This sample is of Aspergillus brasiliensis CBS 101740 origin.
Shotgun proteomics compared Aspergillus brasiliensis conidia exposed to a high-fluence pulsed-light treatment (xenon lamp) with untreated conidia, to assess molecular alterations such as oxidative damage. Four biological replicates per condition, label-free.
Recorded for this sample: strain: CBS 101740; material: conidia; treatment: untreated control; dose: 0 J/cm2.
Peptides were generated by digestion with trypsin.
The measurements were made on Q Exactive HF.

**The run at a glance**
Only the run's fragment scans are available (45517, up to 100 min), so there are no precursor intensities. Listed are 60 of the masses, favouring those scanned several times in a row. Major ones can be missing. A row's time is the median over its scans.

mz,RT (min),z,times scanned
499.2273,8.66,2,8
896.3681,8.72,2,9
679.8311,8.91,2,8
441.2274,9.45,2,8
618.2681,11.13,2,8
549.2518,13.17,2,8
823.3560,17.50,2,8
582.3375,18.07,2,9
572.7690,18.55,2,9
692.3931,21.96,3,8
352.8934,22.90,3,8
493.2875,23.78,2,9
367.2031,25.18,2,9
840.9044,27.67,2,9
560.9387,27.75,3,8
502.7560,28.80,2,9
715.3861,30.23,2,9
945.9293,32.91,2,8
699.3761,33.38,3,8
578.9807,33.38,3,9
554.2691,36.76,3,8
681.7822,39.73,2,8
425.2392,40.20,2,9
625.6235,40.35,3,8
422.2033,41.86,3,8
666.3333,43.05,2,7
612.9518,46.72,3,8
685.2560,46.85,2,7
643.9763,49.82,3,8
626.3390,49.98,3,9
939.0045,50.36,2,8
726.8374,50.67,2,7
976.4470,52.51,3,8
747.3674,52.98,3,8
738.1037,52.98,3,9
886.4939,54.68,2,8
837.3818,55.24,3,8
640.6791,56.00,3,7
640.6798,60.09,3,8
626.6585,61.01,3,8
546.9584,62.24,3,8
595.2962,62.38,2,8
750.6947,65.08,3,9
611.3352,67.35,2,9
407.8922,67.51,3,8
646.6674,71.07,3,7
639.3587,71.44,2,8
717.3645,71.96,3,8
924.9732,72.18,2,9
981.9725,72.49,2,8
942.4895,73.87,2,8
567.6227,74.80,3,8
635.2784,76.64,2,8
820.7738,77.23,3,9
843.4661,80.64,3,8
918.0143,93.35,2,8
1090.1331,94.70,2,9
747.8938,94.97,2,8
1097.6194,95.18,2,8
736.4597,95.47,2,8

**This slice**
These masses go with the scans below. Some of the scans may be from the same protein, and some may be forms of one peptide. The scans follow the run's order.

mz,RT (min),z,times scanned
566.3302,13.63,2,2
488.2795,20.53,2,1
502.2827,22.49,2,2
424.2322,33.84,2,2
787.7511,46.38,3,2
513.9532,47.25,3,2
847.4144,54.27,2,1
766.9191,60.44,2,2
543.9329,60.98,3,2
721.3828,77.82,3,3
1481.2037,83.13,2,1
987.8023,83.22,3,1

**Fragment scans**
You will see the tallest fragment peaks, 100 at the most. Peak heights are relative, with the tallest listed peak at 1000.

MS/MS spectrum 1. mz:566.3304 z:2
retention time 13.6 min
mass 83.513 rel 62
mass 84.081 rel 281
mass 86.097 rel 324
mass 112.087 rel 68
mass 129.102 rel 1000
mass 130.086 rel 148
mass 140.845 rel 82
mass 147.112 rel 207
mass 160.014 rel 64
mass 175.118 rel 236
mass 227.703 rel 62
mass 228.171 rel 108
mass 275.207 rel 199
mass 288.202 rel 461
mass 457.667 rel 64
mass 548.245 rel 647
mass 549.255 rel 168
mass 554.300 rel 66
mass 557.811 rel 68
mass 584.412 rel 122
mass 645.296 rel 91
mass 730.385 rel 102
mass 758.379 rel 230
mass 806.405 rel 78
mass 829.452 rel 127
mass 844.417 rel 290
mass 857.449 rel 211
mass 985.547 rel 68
Assignments:
147.112: y(1)
275.207: y(2)
584.412: y(5)
548.245: b(4)
645.296: b(5)
758.379: b(6)
857.449: b(7)
985.547: b(8)
129.102: y(1)-18
130.086: y(1)-17
730.385: a(6)
829.452: a(7)
557.811: parent-17^2
228.171: internal VK
84.081: imm. K-17
86.097: imm. L/I
112.087: imm. R-17
Top hit: RFEDPIVKK
Reliability: 99%

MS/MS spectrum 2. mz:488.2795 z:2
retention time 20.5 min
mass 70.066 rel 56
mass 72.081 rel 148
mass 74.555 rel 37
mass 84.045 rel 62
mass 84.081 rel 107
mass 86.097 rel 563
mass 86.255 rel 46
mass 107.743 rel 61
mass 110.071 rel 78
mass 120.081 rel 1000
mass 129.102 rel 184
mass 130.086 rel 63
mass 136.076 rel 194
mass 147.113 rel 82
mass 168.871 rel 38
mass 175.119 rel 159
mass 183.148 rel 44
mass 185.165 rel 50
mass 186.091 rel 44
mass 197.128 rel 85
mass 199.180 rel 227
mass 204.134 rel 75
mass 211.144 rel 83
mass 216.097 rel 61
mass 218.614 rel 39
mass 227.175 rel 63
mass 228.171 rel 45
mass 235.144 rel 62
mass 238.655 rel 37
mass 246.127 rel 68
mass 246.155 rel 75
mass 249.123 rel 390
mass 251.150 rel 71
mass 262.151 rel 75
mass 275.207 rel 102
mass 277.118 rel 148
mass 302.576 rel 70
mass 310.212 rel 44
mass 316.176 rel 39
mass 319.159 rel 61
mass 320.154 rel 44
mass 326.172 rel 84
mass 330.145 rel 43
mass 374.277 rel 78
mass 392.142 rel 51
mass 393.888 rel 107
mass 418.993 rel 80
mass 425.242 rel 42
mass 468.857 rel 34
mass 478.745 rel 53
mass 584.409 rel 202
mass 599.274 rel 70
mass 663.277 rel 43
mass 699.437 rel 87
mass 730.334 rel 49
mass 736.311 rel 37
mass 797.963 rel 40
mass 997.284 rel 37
Against scan 1, the neutral mass is about 156.10 Da lighter. The peaks in common include scan 1's y(1), y(2) and y(5). Shifted by that mass: scan 1's b(4) to 392.142 (b(3) here).
Assignments:
147.113: y(1)
275.207: y(2)
374.277: y(3)
584.409: y(5)
699.437: y(6)
277.118: b(2)
392.142: b(3)
129.102: y(1)-18
130.086: y(1)-17
249.123: a(2)
183.148: internal PI-28
211.144: internal PI
228.171: internal VK
310.212: internal PIV
326.172: internal DPI
70.066: imm. P
72.081: imm. V
84.045: imm. E-18
84.081: imm. K-17
86.097: imm. L/I
120.081: imm. F
Top hit: FEDPIVKK
Reliability: 95%

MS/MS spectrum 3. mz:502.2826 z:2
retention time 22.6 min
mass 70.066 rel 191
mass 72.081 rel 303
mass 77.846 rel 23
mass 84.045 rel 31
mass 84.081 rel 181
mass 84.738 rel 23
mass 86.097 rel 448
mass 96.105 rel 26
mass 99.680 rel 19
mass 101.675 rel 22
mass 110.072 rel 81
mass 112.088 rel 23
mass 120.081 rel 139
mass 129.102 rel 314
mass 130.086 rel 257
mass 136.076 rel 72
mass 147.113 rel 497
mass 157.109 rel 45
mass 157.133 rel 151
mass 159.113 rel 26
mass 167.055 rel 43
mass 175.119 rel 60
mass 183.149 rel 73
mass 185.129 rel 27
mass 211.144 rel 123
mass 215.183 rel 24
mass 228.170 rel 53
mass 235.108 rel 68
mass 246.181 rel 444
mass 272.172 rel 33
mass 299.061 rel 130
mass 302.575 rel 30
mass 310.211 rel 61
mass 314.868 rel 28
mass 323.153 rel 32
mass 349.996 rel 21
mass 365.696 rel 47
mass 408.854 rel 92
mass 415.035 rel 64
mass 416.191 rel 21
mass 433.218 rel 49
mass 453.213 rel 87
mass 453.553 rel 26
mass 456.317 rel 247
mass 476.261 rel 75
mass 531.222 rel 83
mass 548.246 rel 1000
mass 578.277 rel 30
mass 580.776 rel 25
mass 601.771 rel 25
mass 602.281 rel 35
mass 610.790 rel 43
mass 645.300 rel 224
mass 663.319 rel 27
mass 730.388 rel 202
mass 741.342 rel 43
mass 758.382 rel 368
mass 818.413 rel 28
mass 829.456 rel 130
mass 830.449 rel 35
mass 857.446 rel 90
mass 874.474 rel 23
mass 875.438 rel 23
Against scan 1, this peptide measures about 128.10 Da lighter. The peaks in common include scan 1's b(4), b(5), b(6), b(7) and y(1). Moved by the same mass: that scan's y(5) to 456.317 (y(4) here).
Assignments:
147.113: y(1)
246.181: y(2)
456.317: y(4)
433.218: b(3)
548.246: b(4)
645.300: b(5)
323.153: b(5)^2
758.382: b(6)
857.446: b(7)
129.102: y(1)-18
130.086: y(1)-17
228.170: y(2)-18
416.191: b(3)-17
531.222: b(4)-17
730.388: a(6)
829.456: a(7)
183.149: internal PI-28
211.144: internal PI
310.211: internal PIV
70.066: imm. P
72.081: imm. V
84.045: imm. E-18
84.081: imm. K-17
86.097: imm. L/I
112.088: imm. R-17
120.081: imm. F
Top hit: RFEDPIVK
Reliability: 99%

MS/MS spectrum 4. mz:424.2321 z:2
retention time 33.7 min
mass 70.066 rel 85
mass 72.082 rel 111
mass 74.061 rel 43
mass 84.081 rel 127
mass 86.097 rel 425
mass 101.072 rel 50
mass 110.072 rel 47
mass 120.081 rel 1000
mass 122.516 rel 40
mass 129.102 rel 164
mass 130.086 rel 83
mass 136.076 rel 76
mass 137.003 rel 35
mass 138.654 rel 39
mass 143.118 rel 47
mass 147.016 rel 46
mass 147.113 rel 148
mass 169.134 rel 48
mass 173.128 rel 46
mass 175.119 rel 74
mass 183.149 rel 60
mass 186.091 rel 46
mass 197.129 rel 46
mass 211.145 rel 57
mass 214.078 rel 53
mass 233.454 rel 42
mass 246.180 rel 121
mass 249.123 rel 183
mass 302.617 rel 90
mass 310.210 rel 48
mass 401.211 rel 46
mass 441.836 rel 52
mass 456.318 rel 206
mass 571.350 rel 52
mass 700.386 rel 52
Relative to scan 2, the neutral mass is about 128.09 Da lighter. The peaks in common include scan 2's y(1). Moved by the same mass: that scan's y(3) to 246.180 (y(2) here), y(5) to 456.318 (y(4) here), y(6) to 571.350 (y(5) here).
Assignments:
147.113: y(1)
246.180: y(2)
456.318: y(4)
571.350: y(5)
700.386: y(6)
129.102: y(1)-18
130.086: y(1)-17
249.123: a(2)
183.149: internal PI-28
211.145: internal PI
310.210: internal PIV
70.066: imm. P
72.082: imm. V
84.081: imm. K-17
86.097: imm. L/I
120.081: imm. F
Top hit: FEDPIVK
Reliability: 99%

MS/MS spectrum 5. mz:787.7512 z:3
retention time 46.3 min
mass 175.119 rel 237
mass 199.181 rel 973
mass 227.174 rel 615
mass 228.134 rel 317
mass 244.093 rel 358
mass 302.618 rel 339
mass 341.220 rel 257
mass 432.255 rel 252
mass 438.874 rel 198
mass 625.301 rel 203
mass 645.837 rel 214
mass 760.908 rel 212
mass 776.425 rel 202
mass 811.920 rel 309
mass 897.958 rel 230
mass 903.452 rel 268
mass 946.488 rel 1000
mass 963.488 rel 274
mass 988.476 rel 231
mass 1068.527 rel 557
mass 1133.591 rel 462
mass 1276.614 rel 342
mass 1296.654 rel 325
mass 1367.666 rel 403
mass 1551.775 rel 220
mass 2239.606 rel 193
Assignments:
175.119: y(1)
432.255: y(3)
963.488: y(9)
1133.591: y(11)
1296.654: y(12)
1367.666: y(13)
776.425: y(15)^2
811.920: y(16)^2
897.958: y(18)^2
946.488: y(19)^2
227.174: b(2)
341.220: b(3)
199.181: a(2)
228.134: internal IN
244.093: internal NE
Top hit: IINEPTAAAIAYGLGSGKSDKER
Reliability: 99%

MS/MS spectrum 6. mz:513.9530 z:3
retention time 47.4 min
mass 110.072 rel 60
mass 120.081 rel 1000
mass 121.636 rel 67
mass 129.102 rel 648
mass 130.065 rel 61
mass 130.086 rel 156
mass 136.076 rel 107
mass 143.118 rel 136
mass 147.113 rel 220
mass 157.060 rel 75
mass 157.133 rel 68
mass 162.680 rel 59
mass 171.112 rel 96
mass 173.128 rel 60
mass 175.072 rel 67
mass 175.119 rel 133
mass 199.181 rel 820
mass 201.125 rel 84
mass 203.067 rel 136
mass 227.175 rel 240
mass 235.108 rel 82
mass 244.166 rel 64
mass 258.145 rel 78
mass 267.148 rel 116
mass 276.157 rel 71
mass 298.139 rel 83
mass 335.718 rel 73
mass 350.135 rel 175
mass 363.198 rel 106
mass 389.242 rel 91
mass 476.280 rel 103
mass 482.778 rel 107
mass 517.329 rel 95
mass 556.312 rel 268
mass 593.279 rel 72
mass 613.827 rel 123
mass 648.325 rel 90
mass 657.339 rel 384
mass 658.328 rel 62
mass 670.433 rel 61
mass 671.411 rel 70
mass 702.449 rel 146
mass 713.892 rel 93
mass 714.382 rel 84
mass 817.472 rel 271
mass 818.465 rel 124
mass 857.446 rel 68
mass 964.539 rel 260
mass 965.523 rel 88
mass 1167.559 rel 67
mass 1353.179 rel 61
Assignments:
147.113: y(1)
276.157: y(2)
389.242: y(3)
517.329: y(4)
702.449: y(6)
817.472: y(7)
964.539: y(8)
482.778: y(8)^2
556.312: y(9)^2
613.827: y(10)^2
657.339: y(11)^2
713.892: y(12)^2
227.175: b(2)
129.102: y(1)-18
130.086: y(1)-17
258.145: y(2)-18
648.325: y(11)-18^2
199.181: a(2)
173.128: internal LS-28
175.072: internal SD-28
201.125: internal LS
203.067: internal SD
350.135: internal SDF
120.081: imm. F
Top hit: LLSDFFDGKKLEK
Reliability: 99%

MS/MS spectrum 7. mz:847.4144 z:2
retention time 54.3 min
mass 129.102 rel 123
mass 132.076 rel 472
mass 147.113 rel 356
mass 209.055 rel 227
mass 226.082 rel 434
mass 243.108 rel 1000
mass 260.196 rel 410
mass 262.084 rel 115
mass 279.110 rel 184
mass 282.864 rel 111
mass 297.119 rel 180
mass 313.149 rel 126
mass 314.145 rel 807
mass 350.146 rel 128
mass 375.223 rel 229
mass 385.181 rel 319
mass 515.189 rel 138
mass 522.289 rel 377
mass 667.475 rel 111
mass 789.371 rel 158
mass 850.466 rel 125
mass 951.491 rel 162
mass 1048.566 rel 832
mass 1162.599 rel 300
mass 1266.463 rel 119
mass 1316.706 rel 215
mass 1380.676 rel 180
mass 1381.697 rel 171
Assignments:
147.113: y(1)
260.196: y(2)
375.223: y(3)
522.289: y(4)
850.466: y(7)
1048.566: y(9)
1162.599: y(10)
1380.676: y(12)
243.108: b(2)
314.145: b(3)
385.181: b(4)
129.102: y(1)-18
226.082: b(2)-17
297.119: b(3)-17
515.189: b(5)-17
262.084: internal M(ox)N
313.149: internal NPT
Top hit: NQAAM(ox)NPTNTIFDIK
Reliability: 99%

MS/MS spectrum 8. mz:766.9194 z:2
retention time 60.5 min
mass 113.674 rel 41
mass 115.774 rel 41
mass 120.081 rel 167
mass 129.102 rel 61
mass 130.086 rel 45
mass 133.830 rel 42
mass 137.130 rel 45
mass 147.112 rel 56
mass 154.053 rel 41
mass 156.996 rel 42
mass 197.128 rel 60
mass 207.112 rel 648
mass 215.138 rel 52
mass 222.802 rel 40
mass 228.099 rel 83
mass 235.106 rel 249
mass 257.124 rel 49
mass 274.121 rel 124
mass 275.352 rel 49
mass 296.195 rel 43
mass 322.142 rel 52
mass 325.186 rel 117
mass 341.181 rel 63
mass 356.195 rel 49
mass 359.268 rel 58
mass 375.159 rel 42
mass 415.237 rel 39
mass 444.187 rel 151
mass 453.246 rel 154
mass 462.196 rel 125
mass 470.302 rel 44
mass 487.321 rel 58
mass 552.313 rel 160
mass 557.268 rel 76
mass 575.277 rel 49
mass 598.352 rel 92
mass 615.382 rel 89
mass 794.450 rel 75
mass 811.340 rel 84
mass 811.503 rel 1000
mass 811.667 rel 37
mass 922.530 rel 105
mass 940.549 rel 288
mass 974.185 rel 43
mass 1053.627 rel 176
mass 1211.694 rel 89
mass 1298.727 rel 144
Assignments:
147.112: y(1)
359.268: y(3)
487.321: y(4)
615.382: y(5)
811.503: y(7)
940.549: y(8)
1053.627: y(9)
1211.694: y(11)
1298.727: y(12)
235.106: b(2)
322.142: b(3)
129.102: y(1)-18
130.086: y(1)-17
470.302: y(4)-17
598.352: y(5)-17
922.530: y(8)-18
462.196: b(5)-18
575.277: b(6)-18
207.112: a(2)
197.128: internal PV
215.138: internal TL
257.124: internal QQ
325.186: internal PVQ
453.246: internal PVQQ
552.313: internal PVQQV
120.081: imm. F
Top hit: SFSGTLEPVQQVLK
Reliability: 99%

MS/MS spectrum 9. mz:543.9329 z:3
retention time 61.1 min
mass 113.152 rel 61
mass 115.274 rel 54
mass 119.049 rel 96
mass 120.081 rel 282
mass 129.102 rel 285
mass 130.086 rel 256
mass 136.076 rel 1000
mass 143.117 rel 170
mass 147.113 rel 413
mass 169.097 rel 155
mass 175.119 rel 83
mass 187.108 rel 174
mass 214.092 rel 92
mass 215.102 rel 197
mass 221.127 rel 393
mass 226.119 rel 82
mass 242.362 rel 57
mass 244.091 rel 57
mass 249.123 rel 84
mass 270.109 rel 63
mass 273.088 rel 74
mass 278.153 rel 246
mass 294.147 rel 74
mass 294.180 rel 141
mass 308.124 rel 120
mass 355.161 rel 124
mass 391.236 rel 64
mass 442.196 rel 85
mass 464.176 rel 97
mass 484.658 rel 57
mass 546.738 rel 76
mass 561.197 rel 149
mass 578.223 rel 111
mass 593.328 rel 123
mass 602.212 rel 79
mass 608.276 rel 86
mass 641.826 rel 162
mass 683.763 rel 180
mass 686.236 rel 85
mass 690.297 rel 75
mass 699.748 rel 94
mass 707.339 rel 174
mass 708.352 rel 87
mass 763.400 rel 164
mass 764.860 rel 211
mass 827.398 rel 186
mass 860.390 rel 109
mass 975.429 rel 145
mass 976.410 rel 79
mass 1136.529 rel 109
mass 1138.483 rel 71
Assignments:
147.113: y(1)
294.147: y(2)
827.398: y(7)
764.860: y(13)^2
249.123: b(2)
690.297: b(6)
129.102: y(1)-18
130.086: y(1)-17
763.400: y(7)-64
221.127: a(2)
355.161: internal PQE
120.081: imm. F
Top hit: TFSPQEISSM(ox)VLM(ox)K
Reliability: 90%

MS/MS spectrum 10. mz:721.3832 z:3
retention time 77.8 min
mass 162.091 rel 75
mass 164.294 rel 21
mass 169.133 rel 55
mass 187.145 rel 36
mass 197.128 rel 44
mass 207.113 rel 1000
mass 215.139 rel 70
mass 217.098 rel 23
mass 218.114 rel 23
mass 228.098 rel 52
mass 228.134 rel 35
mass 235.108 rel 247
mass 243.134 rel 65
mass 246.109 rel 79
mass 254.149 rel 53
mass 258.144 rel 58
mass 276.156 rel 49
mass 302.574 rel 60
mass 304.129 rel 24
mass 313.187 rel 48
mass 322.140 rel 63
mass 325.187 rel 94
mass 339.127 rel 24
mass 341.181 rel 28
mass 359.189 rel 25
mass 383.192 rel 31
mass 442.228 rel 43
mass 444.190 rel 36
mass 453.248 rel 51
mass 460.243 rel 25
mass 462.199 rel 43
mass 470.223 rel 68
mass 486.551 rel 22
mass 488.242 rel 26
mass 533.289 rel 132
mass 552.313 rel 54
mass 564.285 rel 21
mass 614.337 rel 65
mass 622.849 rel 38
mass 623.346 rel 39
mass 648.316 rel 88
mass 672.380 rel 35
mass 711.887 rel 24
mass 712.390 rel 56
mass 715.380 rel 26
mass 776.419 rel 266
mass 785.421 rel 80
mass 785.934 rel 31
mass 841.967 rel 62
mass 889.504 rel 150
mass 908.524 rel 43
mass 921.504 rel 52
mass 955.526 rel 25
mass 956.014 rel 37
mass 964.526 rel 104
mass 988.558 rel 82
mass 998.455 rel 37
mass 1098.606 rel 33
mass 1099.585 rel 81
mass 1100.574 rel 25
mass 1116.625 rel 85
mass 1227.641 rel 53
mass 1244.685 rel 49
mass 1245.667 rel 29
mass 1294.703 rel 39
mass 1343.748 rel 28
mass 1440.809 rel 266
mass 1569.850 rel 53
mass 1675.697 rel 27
Against scan 8, the neutral mass is about 629.30 Da heavier. Shared peaks include that scan's b(2) and b(3). Moved by the same mass: scan 8's y(1) to 776.419 (y(7) here), y(3) to 988.558 (y(9) here), y(4) to 1116.625 (y(10) here), y(5) to 1244.685 (y(11) here), y(7) to 1440.809 (y(13) here).
Assignments:
276.156: y(2)
533.289: y(5)
648.316: y(6)
776.419: y(7)
889.504: y(8)
988.558: y(9)
1116.625: y(10)
1244.685: y(11)
622.849: y(11)^2
1343.748: y(12)
672.380: y(12)^2
1440.809: y(13)
1569.850: y(14)
785.421: y(14)^2
841.967: y(15)^2
964.526: y(18)^2
235.108: b(2)
322.140: b(3)
258.144: y(2)-18
1098.606: y(10)-18
1099.585: y(10)-17
1227.641: y(11)-17
614.337: y(11)-17^2
712.390: y(13)-17^2
955.526: y(18)-18^2
956.014: y(18)-17^2
217.098: b(2)-18
304.129: b(3)-18
462.199: b(5)-18
207.113: a(2)
715.380: parent-18^3
169.133: internal PV-28
187.145: internal TL-28
197.128: internal PV
215.139: internal TL
228.098: internal SGT-18
228.134: internal VQ
243.134: internal LE
246.109: internal SGT
325.187: internal PVQ
453.248: internal PVQQ
552.313: internal PVQQV
623.346: y(11)^2 iso1
Top hit: SFSGTLEPVQQVLKDSGLEK
Reliability: 99%

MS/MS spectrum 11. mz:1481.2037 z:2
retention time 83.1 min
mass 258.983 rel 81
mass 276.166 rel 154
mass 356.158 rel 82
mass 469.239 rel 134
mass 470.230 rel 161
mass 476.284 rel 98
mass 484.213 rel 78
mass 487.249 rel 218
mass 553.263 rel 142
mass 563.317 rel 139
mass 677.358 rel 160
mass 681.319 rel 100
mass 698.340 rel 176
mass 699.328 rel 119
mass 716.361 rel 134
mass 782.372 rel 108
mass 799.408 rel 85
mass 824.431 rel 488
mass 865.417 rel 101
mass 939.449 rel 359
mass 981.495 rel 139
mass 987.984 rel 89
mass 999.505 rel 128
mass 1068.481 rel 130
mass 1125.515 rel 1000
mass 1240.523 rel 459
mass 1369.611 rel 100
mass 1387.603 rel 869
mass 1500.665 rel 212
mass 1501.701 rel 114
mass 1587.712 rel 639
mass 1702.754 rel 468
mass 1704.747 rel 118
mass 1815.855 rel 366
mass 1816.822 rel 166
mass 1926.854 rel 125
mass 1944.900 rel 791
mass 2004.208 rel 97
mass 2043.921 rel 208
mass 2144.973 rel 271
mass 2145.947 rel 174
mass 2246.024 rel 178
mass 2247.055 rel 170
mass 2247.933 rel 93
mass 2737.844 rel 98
Assignments:
276.166: y(2)
476.284: y(4)
563.317: y(5)
677.358: y(6)
824.431: y(7)
939.449: y(8)
1068.481: y(9)
1125.515: y(10)
1240.523: y(11)
1387.603: y(12)
1587.712: y(14)
1702.754: y(15)
1815.855: y(16)
1944.900: y(17)
2043.921: y(18)
2144.973: y(19)
2246.024: y(20)
487.249: b(5)
716.361: b(7)
1369.611: y(12)-18
1926.854: y(17)-18
469.239: b(5)-18
470.230: b(5)-17
698.340: b(7)-18
699.328: b(7)-17
799.408: b(8)-18
999.505: b(10)-18
Top hit: TLSNATQTTVEIDSLFDGEDFNSSITR
Reliability: 99%

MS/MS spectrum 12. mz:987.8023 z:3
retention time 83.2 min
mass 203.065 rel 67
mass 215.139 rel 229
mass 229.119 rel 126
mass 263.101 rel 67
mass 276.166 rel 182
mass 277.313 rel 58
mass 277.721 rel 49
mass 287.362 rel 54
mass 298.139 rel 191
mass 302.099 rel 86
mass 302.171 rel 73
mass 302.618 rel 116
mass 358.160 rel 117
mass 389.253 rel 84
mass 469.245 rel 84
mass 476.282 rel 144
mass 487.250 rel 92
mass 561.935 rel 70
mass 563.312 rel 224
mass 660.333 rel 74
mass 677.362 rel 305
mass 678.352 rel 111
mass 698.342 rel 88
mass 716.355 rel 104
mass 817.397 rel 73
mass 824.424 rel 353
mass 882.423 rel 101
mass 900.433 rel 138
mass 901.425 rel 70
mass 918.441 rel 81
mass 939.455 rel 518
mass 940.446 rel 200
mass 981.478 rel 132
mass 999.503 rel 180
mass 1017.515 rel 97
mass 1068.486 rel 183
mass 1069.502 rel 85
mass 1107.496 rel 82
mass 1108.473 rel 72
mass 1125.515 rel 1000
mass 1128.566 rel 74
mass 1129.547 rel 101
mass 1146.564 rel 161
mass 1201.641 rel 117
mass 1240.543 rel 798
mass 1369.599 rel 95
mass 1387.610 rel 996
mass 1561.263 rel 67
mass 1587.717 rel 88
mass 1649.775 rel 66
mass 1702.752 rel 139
Same neutral mass as scan 11, in a different charge state and at about the same time. Recurring here: scan 11's y(7), y(8), y(9), y(10), y(11), y(12), y(14) and y(15).
Assignments:
276.166: y(2)
389.253: y(3)
476.282: y(4)
563.312: y(5)
677.362: y(6)
824.424: y(7)
939.455: y(8)
1068.486: y(9)
1125.515: y(10)
1240.543: y(11)
1387.610: y(12)
1587.717: y(14)
1702.752: y(15)
215.139: b(2)
302.171: b(3)
487.250: b(5)
716.355: b(7)
817.397: b(8)
918.441: b(9)
1017.515: b(10)
1146.564: b(11)
660.333: y(6)-17
1107.496: y(10)-18
1369.599: y(12)-18
469.245: b(5)-18
698.342: b(7)-18
900.433: b(9)-18
901.425: b(9)-17
999.503: b(10)-18
1129.547: b(11)-17
203.065: internal DS
229.119: internal VE
263.101: internal FD
302.099: internal DGE
358.160: internal EID
Top hit: TLSNATQTTVEIDSLFDGEDFNSSITR
Reliability: 99%

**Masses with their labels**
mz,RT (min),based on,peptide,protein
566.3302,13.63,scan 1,RFEDPIVKK,Endoplasmic reticulum chaperone BIP (A0A1L9UIM5)
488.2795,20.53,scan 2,FEDPIVKK,Endoplasmic reticulum chaperone BIP (A0A1L9UIM5)
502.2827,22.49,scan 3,RFEDPIVK,Endoplasmic reticulum chaperone BIP (A0A1L9UIM5)
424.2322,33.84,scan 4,FEDPIVK,Endoplasmic reticulum chaperone BIP (A0A1L9UIM5)
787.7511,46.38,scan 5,IINEPTAAAIAYGLGSGKSDKER,Endoplasmic reticulum chaperone BIP (A0A1L9UIM5)
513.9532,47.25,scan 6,LLSDFFDGKKLEK,Endoplasmic reticulum chaperone BIP (A0A1L9UIM5)
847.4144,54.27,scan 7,NQAAM(ox)NPTNTIFDIK,Endoplasmic reticulum chaperone BIP (A0A1L9UIM5)
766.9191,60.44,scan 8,SFSGTLEPVQQVLK,Endoplasmic reticulum chaperone BIP (A0A1L9UIM5)
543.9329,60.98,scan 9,TFSPQEISSM(ox)VLM(ox)K,Endoplasmic reticulum chaperone BIP (A0A1L9UIM5)
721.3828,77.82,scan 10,SFSGTLEPVQQVLKDSGLEK,Endoplasmic reticulum chaperone BIP (A0A1L9UIM5)
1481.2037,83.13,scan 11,TLSNATQTTVEIDSLFDGEDFNSSITR,Endoplasmic reticulum chaperone BIP (A0A1L9UIM5)
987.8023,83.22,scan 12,TLSNATQTTVEIDSLFDGEDFNSSITR,Endoplasmic reticulum chaperone BIP (A0A1L9UIM5)

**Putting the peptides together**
- Scans 1, 2, 3, 4, 5, 6, 7, 8, 9, 10, 11 and 12: 11 peptides of Endoplasmic reticulum chaperone BIP (ASPBRDRAFT_42852, A0A1L9UIM5). These scans cover residues 60-74, 80-88, 116-129, 175-197, 277-303, 313-332 and 353-365 of its 614 residues.